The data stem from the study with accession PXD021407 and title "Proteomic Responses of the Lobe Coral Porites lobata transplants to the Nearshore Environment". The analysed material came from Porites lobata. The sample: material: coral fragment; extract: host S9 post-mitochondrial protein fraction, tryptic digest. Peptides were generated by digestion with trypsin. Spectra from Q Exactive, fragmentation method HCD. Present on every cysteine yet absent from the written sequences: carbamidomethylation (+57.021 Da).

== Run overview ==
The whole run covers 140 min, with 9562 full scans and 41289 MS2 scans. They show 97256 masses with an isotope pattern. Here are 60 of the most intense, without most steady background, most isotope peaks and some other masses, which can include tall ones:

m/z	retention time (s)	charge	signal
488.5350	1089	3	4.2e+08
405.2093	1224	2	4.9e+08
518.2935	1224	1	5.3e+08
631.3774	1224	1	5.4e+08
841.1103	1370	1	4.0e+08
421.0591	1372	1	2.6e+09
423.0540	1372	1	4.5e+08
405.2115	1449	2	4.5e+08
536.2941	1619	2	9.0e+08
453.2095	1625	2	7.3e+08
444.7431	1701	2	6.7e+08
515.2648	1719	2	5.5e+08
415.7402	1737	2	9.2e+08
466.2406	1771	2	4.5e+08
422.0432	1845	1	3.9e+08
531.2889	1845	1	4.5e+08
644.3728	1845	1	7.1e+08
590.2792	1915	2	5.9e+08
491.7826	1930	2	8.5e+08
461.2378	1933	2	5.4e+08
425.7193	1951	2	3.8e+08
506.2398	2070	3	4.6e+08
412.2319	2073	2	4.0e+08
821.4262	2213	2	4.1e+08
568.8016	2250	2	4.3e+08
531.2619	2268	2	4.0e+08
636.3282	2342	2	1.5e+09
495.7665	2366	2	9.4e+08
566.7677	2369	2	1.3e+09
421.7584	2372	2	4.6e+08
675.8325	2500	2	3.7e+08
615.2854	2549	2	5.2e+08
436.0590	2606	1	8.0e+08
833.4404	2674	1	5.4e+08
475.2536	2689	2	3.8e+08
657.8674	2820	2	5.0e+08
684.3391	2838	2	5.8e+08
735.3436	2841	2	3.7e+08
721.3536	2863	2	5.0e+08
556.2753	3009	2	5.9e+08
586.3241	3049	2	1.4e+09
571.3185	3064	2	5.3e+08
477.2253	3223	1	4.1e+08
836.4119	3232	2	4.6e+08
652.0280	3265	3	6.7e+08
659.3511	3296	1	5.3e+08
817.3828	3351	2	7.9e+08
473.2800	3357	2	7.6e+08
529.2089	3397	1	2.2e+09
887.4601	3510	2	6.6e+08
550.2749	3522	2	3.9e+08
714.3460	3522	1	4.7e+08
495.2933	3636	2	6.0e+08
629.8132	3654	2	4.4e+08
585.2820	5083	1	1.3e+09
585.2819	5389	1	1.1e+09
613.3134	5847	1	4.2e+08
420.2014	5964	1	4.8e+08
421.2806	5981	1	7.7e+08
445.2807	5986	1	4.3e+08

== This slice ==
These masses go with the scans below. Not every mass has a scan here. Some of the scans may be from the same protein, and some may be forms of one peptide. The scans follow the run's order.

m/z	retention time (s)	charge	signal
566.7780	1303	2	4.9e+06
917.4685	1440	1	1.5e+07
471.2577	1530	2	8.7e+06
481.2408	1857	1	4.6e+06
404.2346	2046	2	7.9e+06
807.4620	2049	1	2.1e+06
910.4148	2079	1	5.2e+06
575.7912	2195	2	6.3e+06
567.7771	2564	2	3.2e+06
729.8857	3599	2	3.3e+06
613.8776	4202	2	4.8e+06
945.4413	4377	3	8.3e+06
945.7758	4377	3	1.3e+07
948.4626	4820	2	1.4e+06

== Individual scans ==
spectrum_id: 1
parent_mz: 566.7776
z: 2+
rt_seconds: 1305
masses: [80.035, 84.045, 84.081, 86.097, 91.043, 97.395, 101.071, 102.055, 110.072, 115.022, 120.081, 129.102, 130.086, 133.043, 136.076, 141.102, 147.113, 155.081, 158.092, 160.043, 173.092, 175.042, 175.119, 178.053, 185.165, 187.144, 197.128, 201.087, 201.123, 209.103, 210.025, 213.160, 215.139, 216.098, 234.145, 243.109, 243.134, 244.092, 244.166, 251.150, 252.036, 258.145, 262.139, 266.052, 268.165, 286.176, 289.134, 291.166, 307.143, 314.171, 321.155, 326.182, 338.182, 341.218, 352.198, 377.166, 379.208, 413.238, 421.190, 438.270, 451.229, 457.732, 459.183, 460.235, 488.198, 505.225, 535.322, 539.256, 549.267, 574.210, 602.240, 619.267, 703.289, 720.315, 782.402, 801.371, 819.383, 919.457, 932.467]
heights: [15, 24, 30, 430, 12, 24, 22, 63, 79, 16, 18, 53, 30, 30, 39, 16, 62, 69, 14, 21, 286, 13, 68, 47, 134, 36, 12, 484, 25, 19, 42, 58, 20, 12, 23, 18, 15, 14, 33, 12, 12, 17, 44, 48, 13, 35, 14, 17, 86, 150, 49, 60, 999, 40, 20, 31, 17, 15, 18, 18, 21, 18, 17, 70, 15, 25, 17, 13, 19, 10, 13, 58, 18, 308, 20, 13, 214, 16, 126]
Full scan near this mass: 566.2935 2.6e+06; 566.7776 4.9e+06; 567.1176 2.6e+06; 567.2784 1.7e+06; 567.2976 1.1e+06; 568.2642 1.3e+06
Top hit: AEIVTNQDDK
How sure: 0.99
Not ruled out: none close
Fragment assignments: 84.045 immonium E-H2O, 84.081 immonium K-NH3, 86.097 immonium L/I, 101.071 immonium Q, 102.055 immonium E, 129.102 y1-H2O, 130.086 y1-NH3, 147.113 y1, 173.092 a2, 185.165 int. IV-CO, 201.087 b2, 201.123 int. VT, 213.160 int. IV, 215.139 int. EI-CO, 216.098 int. TN, 243.109 int. NQ, 243.134 int. EI, 244.092 int. QD, 262.139 y2, 286.176 a3, 314.171 b3, 377.166 y3, 413.238 b4, 457.732 y8-H2O^2, 459.183 int. TNQD, 488.198 y4-NH3, 505.225 y4, 602.240 y5-NH3, 619.267 y5, 703.289 y6-NH3, 720.315 y6, 801.371 y7-H2O, 819.383 y7, 932.467 y8

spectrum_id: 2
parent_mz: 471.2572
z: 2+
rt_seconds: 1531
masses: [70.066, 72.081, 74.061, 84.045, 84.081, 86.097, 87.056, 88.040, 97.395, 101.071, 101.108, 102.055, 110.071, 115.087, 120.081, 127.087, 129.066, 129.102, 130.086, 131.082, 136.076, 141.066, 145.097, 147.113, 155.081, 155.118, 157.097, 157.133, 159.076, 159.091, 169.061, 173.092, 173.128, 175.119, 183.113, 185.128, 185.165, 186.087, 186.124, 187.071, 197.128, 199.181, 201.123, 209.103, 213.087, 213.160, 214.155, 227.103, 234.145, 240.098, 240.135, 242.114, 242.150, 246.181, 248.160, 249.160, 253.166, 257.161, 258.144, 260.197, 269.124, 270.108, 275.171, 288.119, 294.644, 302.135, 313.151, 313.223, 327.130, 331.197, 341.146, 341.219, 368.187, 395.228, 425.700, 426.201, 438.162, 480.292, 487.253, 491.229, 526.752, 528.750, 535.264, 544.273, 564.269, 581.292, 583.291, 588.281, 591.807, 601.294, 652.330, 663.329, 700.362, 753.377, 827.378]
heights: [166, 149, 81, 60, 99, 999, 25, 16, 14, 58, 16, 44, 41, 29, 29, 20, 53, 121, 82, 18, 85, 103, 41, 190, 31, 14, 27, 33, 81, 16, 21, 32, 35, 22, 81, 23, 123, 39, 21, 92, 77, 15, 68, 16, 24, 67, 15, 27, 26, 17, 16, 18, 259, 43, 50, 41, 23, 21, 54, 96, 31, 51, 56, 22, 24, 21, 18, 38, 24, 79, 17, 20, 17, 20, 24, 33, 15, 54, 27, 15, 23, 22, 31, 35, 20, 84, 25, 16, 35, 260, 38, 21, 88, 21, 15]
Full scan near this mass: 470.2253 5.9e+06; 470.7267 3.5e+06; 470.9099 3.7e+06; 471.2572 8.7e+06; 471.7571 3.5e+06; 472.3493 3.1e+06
Top hit: GALVGGPDQK
How sure: 0.99
Not ruled out: none close
Fragment assignments: 70.066 immonium P, 72.081 immonium V, 84.045 immonium Q-NH3, 84.081 immonium K-NH3, 86.097 immonium L/I, 88.040 immonium D, 101.071 a2, 101.108 immonium K, 127.087 int. GP-CO, 129.066 b2, 129.102 y1-H2O, 130.086 y1-NH3, 147.113 y1, 155.081 int. GP, 157.097 int. VG, 157.133 int. AL-CO, 185.128 int. AL, 185.165 int. LV-CO, 213.087 int. PD, 213.160 int. LV, 214.155 a3, 242.150 b3, 257.161 y2-H2O, 258.144 y2-NH3, 270.108 int. GPD, 275.171 y2, 313.223 a4, 327.130 int. GGPD, 341.146 int. PDQ, 341.219 b4, 487.253 y4, 544.273 y5, 601.294 y6, 700.362 y7

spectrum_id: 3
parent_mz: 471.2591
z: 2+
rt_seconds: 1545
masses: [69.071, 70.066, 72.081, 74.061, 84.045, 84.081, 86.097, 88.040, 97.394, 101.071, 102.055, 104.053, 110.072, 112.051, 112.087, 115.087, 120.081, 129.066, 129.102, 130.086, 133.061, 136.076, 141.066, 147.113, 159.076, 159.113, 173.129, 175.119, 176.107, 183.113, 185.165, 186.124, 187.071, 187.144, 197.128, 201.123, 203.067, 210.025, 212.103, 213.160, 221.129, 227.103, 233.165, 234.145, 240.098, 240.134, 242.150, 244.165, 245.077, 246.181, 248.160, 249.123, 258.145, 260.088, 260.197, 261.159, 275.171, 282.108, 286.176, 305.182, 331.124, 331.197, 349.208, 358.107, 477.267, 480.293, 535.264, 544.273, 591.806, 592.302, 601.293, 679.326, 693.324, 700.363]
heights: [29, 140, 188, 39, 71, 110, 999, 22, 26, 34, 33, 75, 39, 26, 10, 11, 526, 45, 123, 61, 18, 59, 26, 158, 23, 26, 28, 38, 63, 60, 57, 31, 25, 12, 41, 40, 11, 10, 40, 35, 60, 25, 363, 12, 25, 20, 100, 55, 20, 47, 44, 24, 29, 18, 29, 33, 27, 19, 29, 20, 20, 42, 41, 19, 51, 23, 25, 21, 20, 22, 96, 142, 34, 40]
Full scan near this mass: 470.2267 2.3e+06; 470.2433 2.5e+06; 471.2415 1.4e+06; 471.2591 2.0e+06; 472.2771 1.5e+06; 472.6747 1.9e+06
Same precursor as scan 2 and at about the same time. The peaks in common include that scan's b2, b3, y1, y2, y5, y6 and y7.
Top hit: GALVGGPDQK
How sure: 0.90
Not ruled out: none close
Fragment assignments: 70.066 immonium P, 72.081 immonium V, 84.045 immonium Q-NH3, 84.081 immonium K-NH3, 86.097 immonium L/I, 88.040 immonium D, 101.071 a2, 129.066 b2, 129.102 y1-H2O, 130.086 y1-NH3, 147.113 y1, 212.103 int. GGP, 242.150 b3, 258.145 y2-NH3, 275.171 y2, 544.273 y5, 601.293 y6, 700.363 y7

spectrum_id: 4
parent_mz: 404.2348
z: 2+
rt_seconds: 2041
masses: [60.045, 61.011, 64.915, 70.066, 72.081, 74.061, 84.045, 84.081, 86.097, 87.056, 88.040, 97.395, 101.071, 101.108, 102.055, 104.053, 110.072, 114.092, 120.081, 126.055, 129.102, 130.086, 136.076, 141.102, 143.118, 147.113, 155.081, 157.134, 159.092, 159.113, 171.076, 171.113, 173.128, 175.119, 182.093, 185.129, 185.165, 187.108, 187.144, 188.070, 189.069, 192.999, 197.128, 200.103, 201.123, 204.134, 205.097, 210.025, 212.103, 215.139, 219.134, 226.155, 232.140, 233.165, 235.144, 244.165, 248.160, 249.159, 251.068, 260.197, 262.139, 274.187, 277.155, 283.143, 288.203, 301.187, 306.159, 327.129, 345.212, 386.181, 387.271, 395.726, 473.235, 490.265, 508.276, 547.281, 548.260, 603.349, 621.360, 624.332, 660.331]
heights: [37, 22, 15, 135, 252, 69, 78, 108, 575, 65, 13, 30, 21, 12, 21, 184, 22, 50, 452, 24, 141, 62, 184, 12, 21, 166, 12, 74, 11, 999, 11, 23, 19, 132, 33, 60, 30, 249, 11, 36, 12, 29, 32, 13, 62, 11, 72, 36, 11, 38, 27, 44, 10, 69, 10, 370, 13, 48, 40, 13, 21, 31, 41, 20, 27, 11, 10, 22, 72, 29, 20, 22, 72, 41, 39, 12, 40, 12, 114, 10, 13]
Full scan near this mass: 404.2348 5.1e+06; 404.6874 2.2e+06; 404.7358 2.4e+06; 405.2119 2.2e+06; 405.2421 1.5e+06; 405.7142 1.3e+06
Top hit: SVLYTPK
How sure: 0.98
Not ruled out: none close
Fragment assignments: 60.045 a1, 70.066 immonium P, 72.081 immonium V, 74.061 immonium T, 84.081 immonium K-NH3, 86.097 immonium L/I, 101.108 immonium K, 129.102 y1-H2O, 130.086 y1-NH3, 136.076 immonium Y, 147.113 y1, 159.113 a2, 187.108 b2, 226.155 y2-H2O, 244.165 y2, 249.159 int. LY-CO, 277.155 int. LY, 345.212 y3, 490.265 y4-H2O, 508.276 y4, 603.349 y5-H2O, 621.360 y5

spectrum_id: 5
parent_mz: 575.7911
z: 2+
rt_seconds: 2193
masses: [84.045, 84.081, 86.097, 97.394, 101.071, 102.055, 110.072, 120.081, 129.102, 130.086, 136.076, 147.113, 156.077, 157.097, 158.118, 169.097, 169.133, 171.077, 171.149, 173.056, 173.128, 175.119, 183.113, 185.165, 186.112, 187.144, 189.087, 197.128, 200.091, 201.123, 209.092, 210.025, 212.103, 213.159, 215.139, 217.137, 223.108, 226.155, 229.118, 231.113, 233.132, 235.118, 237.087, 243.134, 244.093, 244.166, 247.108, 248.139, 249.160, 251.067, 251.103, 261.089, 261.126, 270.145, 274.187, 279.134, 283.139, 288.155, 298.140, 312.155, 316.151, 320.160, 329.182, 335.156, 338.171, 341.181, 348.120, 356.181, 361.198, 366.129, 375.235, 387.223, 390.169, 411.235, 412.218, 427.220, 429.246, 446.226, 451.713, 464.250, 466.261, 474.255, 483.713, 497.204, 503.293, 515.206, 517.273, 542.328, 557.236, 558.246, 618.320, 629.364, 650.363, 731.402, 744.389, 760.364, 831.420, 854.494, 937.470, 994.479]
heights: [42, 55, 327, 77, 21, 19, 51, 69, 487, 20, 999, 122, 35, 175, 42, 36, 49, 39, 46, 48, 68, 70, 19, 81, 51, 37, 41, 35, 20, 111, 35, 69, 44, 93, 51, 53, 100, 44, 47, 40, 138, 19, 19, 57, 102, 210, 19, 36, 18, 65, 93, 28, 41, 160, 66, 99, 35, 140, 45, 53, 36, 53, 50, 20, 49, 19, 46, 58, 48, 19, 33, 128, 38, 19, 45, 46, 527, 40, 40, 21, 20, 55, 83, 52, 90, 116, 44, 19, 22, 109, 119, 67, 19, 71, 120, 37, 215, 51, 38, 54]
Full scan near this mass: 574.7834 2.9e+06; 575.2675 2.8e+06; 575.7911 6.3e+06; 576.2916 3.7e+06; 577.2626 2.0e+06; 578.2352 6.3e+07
Top hit: GVYSDSIPNAK
How sure: 0.99
Not ruled out: none close
Fragment assignments: 84.081 immonium K-NH3, 86.097 immonium L/I, 129.102 a2, 130.086 y1-NH3, 136.076 immonium Y, 147.113 y1, 157.097 b2, 201.123 y2-NH3, 212.103 int. PN, 223.108 int. YS-CO, 251.103 int. YS, 283.139 int. PNA, 298.140 int. DSI-H2O, 316.151 int. DSI, 320.160 b3, 348.120 int. YSD-H2O, 366.129 int. YSD, 411.235 y4-H2O, 412.218 y4-NH3, 429.246 y4, 542.328 y5, 629.364 y6, 744.389 y7, 831.420 y8, 994.479 y9

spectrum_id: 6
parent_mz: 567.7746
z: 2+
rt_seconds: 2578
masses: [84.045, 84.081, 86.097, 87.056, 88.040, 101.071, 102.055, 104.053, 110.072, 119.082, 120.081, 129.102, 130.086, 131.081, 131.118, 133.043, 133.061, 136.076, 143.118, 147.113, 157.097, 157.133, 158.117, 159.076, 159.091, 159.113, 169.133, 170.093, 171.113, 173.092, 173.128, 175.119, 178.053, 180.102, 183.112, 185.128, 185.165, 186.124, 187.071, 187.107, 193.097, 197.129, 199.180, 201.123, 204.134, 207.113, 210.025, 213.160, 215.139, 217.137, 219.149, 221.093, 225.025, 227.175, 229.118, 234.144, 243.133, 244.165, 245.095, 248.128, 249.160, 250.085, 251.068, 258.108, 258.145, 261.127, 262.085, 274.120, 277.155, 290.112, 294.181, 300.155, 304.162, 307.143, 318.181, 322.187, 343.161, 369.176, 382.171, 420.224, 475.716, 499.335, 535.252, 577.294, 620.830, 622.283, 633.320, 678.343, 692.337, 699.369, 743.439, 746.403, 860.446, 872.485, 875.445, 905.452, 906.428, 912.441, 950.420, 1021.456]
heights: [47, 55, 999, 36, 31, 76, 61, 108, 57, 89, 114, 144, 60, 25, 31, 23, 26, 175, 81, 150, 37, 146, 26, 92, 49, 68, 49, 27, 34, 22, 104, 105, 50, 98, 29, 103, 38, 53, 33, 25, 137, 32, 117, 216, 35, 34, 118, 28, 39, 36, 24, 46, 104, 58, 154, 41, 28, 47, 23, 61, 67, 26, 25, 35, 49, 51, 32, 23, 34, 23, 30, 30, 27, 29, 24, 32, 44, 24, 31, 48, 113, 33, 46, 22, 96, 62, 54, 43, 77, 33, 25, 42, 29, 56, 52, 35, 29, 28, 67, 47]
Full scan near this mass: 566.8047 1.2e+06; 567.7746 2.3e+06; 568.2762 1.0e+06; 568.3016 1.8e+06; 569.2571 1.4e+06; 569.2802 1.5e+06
Top hit: no reliable match

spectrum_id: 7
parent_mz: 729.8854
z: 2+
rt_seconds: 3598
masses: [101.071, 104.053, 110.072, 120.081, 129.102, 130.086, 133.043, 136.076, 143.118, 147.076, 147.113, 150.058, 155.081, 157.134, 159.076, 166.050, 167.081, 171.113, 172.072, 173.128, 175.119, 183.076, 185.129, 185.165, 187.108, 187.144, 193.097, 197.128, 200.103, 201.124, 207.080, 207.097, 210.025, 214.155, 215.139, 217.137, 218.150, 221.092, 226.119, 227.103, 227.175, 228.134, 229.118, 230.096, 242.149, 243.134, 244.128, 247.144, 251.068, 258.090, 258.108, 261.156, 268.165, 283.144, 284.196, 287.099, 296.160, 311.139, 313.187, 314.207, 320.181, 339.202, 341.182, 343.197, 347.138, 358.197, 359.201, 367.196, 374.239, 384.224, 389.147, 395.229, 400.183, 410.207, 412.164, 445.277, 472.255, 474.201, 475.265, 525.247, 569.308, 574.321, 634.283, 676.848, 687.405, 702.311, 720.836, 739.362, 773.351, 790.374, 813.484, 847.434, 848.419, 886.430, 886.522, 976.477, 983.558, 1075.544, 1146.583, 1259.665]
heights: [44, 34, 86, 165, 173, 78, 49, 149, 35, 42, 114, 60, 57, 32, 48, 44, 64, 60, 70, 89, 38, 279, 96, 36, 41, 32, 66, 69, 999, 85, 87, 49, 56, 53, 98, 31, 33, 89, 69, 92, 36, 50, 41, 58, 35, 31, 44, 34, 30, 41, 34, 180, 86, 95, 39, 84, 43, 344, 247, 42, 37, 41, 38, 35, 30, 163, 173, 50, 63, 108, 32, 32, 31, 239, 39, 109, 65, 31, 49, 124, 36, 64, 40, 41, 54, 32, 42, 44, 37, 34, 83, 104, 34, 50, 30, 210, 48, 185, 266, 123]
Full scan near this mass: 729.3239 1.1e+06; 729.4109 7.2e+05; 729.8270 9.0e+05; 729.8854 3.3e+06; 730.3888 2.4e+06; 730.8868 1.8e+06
Top hit: AQIAVECLEALNK
How sure: 0.99
Not ruled out: none close
Fragment assignments: 101.071 immonium Q, 129.102 y1-H2O, 130.086 y1-NH3, 133.043 immonium C(cam), 147.113 y1, 183.076 b2-NH3, 200.103 b2, 244.128 y2-NH3, 261.156 y2, 284.196 int. IAV, 296.160 b3-NH3, 313.187 b3, 367.196 b4-NH3, 374.239 y3, 384.224 b4, 389.147 int. VEC, 445.277 y4, 474.201 int. CLEA, 574.321 y5, 687.405 y6, 847.434 y7, 976.477 y8, 1075.544 y9, 1146.583 y10, 1259.665 y11

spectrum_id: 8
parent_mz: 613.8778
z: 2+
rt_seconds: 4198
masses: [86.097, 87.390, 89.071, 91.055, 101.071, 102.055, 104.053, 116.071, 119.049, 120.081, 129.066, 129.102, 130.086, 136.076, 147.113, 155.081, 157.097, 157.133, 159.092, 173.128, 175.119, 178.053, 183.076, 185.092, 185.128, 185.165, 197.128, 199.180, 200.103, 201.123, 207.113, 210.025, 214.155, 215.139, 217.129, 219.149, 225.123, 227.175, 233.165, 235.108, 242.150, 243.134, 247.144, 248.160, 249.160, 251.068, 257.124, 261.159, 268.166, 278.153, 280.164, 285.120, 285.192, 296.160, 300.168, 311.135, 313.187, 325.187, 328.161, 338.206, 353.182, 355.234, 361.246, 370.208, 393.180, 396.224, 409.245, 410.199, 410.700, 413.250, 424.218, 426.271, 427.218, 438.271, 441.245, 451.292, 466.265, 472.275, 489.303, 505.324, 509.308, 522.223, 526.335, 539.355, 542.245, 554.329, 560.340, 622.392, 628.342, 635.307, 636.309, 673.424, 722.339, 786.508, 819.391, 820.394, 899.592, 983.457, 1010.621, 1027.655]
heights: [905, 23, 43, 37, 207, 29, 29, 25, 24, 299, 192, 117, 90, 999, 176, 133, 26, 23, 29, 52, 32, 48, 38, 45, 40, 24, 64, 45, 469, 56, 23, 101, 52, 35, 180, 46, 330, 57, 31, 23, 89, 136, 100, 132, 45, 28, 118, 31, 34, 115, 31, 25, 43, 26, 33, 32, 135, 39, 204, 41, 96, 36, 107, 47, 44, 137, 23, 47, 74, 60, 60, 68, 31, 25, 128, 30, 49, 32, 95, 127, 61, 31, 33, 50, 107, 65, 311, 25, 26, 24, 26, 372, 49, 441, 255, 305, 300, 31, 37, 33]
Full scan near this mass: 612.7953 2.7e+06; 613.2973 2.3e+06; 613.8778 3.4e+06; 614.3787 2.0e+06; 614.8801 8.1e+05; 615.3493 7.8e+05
Top hit: AGAQLLLAQLTK
How sure: 0.99
Not ruled out: none close
Fragment assignments: 86.097 immonium L/I, 101.071 a2, 129.066 b2, 129.102 y1-H2O, 130.086 y1-NH3, 147.113 y1, 157.133 int. LA-CO, 185.128 int. LA, 197.128 int. LT-H2O, 199.180 int. LL-CO, 200.103 b3, 214.155 int. QL-CO, 215.139 int. LT, 227.175 int. LL, 242.150 int. QL, 248.160 y2, 257.124 int. GAQ, 300.168 a4, 311.135 b4-NH3, 313.187 int. AQL, 328.161 b4, 355.234 int. QLL, 361.246 y3, 370.208 int. GAQL, 413.250 a5, 424.218 b5-NH3, 426.271 int. AQLL, 441.245 b5, 472.275 y4-NH3, 489.303 y4, 505.324 y9-H2O^2, 526.335 a6, 554.329 b6, 560.340 y5, 673.424 y6, 786.508 y7, 899.592 y8, 1010.621 y9-NH3, 1027.655 y9

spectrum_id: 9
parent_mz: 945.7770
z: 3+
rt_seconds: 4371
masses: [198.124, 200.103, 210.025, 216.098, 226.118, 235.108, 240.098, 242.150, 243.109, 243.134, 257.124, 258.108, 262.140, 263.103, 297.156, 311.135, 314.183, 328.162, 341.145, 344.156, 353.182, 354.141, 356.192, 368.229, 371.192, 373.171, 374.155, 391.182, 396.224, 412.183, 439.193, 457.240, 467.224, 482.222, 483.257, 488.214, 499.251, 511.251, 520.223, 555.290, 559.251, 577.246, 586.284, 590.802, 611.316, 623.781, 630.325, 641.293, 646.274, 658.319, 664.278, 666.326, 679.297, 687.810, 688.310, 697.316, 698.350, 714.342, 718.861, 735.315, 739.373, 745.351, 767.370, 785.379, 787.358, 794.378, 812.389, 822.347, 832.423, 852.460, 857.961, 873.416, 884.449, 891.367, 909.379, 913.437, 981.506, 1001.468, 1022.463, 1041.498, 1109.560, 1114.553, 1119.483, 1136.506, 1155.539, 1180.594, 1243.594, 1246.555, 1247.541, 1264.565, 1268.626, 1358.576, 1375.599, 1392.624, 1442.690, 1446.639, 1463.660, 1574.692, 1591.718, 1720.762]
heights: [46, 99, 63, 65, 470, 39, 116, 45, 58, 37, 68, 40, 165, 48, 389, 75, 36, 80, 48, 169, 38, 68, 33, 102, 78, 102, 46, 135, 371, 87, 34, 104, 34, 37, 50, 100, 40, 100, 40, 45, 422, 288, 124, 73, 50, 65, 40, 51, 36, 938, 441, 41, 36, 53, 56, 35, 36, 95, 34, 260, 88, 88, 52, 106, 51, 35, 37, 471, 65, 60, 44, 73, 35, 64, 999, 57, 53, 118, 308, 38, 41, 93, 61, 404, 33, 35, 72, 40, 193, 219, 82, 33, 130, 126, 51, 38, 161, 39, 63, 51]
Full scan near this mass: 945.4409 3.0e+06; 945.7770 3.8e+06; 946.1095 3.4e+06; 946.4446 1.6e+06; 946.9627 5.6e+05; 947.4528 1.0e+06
Top hit: FDPQAVSQQLEQAQQNLSSASGEEDK at M+1
How sure: 0.99
Not ruled out: none close
Fragment assignments: 198.124 int. PQ-CO, 200.103 int. QA, 216.098 int. SQ, 226.118 int. PQ, 235.108 a2, 240.098 int. EQ-H2O, 242.150 int. QL, 243.109 int. QN, 243.134 int. LE, 257.124 int. QQ, 258.108 int. EQ, 262.140 y2, 263.103 b2, 297.156 int. PQA, 328.162 int. QAQ, 341.145 int. DPQ, 344.156 int. SQQ, 353.182 int. QLE-H2O, 356.192 int. QNL, 371.192 int. QLE, 373.171 y3-H2O, 374.155 y3-NH3, 391.182 y3, 396.224 int. PQAV, 412.183 int. DPQA, 457.240 int. SQQL, 483.257 int. PQAVS, 488.214 b4, 499.251 int. QQLE, 520.223 y4, 559.251 b5, 577.246 y5, 611.316 int. PQAVSQ, 623.781 y12-H2O^2, 630.325 a6, 641.293 b6-NH3, 646.274 y6-H2O, 658.319 b6, 664.278 y6, 687.810 y13-H2O^2, 688.310 y13-H2O^2 iso1, 735.315 y7, 745.351 b7, 787.358 y15-H2O^2, 822.347 y8, 873.416 b8, 891.367 y9-H2O, 909.379 y9, 1001.468 b9, 1022.463 y10, 1114.553 b10, 1119.483 y11-NH3, 1136.506 y11, 1243.594 b11, 1246.555 y12-H2O, 1247.541 y12-NH3, 1264.565 y12, 1375.599 y13-NH3, 1392.624 y13, 1442.690 b13, 1446.639 y14-NH3, 1463.660 y14, 1574.692 y15-NH3, 1591.718 y15, 1720.762 y16

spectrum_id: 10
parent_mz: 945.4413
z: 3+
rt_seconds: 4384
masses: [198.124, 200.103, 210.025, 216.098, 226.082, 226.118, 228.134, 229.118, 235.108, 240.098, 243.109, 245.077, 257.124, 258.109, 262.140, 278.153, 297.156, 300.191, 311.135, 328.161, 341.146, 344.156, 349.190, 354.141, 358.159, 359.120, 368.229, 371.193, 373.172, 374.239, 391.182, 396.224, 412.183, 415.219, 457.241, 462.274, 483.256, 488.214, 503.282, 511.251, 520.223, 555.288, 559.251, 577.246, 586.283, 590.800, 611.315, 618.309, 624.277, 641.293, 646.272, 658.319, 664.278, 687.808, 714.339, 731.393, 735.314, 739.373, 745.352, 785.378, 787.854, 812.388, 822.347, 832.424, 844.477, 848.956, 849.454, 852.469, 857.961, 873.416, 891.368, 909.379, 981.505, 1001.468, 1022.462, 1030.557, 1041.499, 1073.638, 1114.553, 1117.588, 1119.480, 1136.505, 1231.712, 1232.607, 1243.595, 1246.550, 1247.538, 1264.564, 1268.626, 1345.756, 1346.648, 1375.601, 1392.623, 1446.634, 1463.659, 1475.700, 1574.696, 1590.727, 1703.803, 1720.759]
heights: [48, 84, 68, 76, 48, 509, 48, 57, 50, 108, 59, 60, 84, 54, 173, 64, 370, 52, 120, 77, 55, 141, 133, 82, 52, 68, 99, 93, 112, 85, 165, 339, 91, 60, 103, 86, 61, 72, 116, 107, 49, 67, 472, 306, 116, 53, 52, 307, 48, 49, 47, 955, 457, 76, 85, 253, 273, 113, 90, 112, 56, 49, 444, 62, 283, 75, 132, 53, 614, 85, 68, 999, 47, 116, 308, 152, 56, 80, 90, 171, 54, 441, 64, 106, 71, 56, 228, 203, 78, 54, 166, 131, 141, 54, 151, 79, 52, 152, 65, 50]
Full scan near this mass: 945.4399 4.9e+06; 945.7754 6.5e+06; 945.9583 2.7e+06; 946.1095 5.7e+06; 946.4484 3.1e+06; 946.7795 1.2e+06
Top hit: FDPQAVSQQLEQAQQNLSSASGEEDK
How sure: 0.99
Not ruled out: none close
Fragment assignments: 198.124 int. PQ-CO, 200.103 int. QA, 216.098 int. SQ, 226.118 int. PQ, 228.134 int. NL, 235.108 a2, 240.098 int. EQ-H2O, 243.109 int. QN, 245.077 int. ED, 257.124 int. QQ, 258.109 int. EQ, 262.140 y2, 297.156 int. PQA, 328.161 int. QAQ, 341.146 int. DPQ, 344.156 int. SQQ, 371.193 int. QLE, 373.172 y3-H2O, 391.182 y3, 396.224 int. PQAV, 412.183 int. DPQA, 457.241 int. SQQL, 483.256 int. PQAVS, 488.214 b4, 520.223 y4, 559.251 b5, 577.246 y5, 611.315 int. PQAVSQ, 624.277 y12-NH3^2, 641.293 b6-NH3, 646.272 y6-H2O, 658.319 b6, 664.278 y6, 687.808 y13-H2O^2, 735.314 y7, 745.352 b7, 787.854 y15-NH3^2, 822.347 y8, 873.416 b8, 891.368 y9-H2O, 909.379 y9, 1001.468 b9, 1022.462 y10, 1114.553 b10, 1119.480 y11-NH3, 1136.505 y11, 1243.595 b11, 1246.550 y12-H2O, 1247.538 y12-NH3, 1264.564 y12, 1375.601 y13-NH3, 1392.623 y13, 1446.634 y14-NH3, 1463.659 y14, 1574.696 y15-NH3, 1720.759 y16

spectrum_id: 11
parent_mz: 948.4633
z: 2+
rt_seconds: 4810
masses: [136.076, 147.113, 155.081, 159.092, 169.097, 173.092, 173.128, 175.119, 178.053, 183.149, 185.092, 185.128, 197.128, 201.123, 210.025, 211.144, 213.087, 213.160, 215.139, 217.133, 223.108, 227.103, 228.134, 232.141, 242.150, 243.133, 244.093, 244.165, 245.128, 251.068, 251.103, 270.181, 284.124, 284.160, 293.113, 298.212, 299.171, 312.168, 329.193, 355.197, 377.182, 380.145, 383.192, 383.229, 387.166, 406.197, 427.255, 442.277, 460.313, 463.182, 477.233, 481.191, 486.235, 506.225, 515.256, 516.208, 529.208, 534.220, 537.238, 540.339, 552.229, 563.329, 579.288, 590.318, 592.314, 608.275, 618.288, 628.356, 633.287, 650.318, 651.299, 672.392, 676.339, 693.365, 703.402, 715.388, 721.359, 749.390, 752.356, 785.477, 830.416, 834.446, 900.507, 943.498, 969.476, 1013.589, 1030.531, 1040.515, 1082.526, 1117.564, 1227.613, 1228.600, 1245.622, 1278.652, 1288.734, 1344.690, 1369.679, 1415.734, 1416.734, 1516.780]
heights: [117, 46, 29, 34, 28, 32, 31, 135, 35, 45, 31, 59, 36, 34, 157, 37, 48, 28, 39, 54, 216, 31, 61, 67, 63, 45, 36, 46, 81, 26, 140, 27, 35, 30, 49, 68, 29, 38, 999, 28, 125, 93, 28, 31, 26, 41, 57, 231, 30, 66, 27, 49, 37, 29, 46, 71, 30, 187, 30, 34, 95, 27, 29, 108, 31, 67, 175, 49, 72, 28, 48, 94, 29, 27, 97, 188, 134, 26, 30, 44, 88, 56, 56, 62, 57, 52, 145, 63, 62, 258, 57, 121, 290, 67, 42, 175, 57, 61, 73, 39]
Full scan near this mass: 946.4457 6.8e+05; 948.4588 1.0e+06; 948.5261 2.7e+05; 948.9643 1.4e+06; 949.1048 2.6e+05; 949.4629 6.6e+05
Top hit: SYETAVQSSLDSWLPGR
How sure: 0.99
Not ruled out: none close
Fragment assignments: 136.076 immonium Y, 155.081 int. PG, 159.092 immonium W, 173.092 int. TA, 173.128 int. SL-CO, 175.119 y1, 183.149 int. LP-CO, 201.123 int. SL, 211.144 int. LP, 223.108 a2, 228.134 int. VQ, 232.141 y2, 251.103 b2, 293.113 int. YE, 299.171 int. AVQ, 312.168 y3-NH3, 329.193 y3, 380.145 b3, 442.277 y4, 463.182 b4-H2O, 481.191 b4, 534.220 b5-H2O, 552.229 b5, 628.356 y5, 633.287 b6-H2O, 651.299 b6, 715.388 y6, 830.416 y7, 943.498 y8, 1030.531 y9, 1117.564 y10, 1227.613 y11-H2O, 1228.600 y11-NH3, 1245.622 y11, 1344.690 y12, 1415.734 y13, 1416.734 y13 iso1, 1516.780 y14

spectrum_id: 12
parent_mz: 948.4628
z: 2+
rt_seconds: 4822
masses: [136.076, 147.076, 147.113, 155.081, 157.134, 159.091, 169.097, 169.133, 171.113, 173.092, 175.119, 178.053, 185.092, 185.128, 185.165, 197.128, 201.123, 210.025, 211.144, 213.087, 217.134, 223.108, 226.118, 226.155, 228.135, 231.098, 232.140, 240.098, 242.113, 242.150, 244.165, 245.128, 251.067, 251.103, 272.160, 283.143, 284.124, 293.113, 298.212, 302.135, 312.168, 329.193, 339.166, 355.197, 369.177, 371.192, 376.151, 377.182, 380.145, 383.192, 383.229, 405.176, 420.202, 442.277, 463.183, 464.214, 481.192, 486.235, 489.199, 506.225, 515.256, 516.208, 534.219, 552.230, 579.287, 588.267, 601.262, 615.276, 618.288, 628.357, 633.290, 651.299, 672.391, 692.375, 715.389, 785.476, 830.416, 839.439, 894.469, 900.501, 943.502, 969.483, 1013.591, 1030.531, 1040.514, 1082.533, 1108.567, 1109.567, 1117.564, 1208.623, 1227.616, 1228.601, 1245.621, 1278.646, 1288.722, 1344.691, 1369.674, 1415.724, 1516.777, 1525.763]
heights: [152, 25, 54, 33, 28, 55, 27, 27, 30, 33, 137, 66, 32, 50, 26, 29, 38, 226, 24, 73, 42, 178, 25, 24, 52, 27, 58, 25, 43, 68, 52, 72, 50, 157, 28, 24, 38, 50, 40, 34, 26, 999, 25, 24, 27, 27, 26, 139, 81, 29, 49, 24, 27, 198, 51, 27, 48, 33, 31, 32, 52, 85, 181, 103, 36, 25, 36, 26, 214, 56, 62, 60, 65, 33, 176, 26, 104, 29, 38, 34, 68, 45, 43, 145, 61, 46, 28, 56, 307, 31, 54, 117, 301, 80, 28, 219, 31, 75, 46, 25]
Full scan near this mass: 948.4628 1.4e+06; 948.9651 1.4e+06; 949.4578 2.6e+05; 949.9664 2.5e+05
The same precursor as scan 11 and at about the same time. Shared peaks include that scan's y7, y8, y9, y10, y11, y12, y13 and y14.
Top hit: SYETAVQSSLDSWLPGR
How sure: 0.99
Not ruled out: none close
Fragment assignments: 136.076 immonium Y, 155.081 int. PG, 159.091 immonium W, 171.113 int. AV, 173.092 int. TA, 175.119 y1, 201.123 int. SL, 211.144 int. LP, 213.087 int. ET-H2O, 223.108 a2, 228.135 int. VQ, 231.098 int. ET, 232.140 y2, 251.103 b2, 272.160 int. TAV, 284.124 int. ETA-H2O, 293.113 int. YE, 302.135 int. ETA, 312.168 y3-NH3, 329.193 y3, 380.145 b3, 442.277 y4, 463.183 b4-H2O, 481.192 b4, 534.219 b5-H2O, 552.230 b5, 628.357 y5, 633.290 b6-H2O, 651.299 b6, 715.389 y6, 830.416 y7, 943.502 y8, 1030.531 y9, 1117.564 y10, 1227.616 y11-H2O, 1228.601 y11-NH3, 1245.621 y11, 1344.691 y12, 1415.724 y13, 1516.777 y14

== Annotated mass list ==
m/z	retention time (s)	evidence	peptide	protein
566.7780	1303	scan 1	AEIVTNQDDK	Endoglucanase (A0ABN8P9B0)
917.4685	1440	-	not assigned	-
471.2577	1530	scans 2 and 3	GALVGGPDQK	Endoglucanase (A0ABN8P9B0)
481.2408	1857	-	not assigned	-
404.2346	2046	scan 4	SVLYTPK	Endoglucanase (A0ABN8P9B0)
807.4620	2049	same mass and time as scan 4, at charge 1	SVLYTPK	Endoglucanase (A0ABN8P9B0)
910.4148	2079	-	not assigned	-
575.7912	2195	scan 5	GVYSDSIPNAK	Endoglucanase (A0ABN8P9B0)
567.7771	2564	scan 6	not assigned	-
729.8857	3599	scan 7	AQIAVECLEALNK	ATP synthase F1 complex delta/epsilon subunit N-terminal domain-containing protein (A0ABN8QU61)
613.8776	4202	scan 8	AGAQLLLAQLTK	Endoglucanase (A0ABN8P9B0)
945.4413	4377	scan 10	FDPQAVSQQLEQAQQNLSSASGEEDK	ATP synthase F1 complex delta/epsilon subunit N-terminal domain-containing protein (A0ABN8QU61)
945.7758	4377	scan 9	FDPQAVSQQLEQAQQNLSSASGEEDK at M+1	ATP synthase F1 complex delta/epsilon subunit N-terminal domain-containing protein (A0ABN8QU61)
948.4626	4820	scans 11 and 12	SYETAVQSSLDSWLPGR	Endoglucanase (A0ABN8P9B0)

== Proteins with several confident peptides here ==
- Scans 1, 2, 3, 4, 5, 8, 11 and 12: 6 peptides of Endoglucanase (PLOB_00040227, A0ABN8P9B0). These scans cover residues 72-81, 378-388, 444-455, 458-481 and 577-586 of its 1205 residues.
- Scans 7, 9 and 10: 2 peptides of ATP synthase F1 complex delta/epsilon subunit N-terminal domain-containing protein (PLOB_00009001, A0ABN8QU61). These scans cover residues 122-147 and 150-162 of its 166 residues.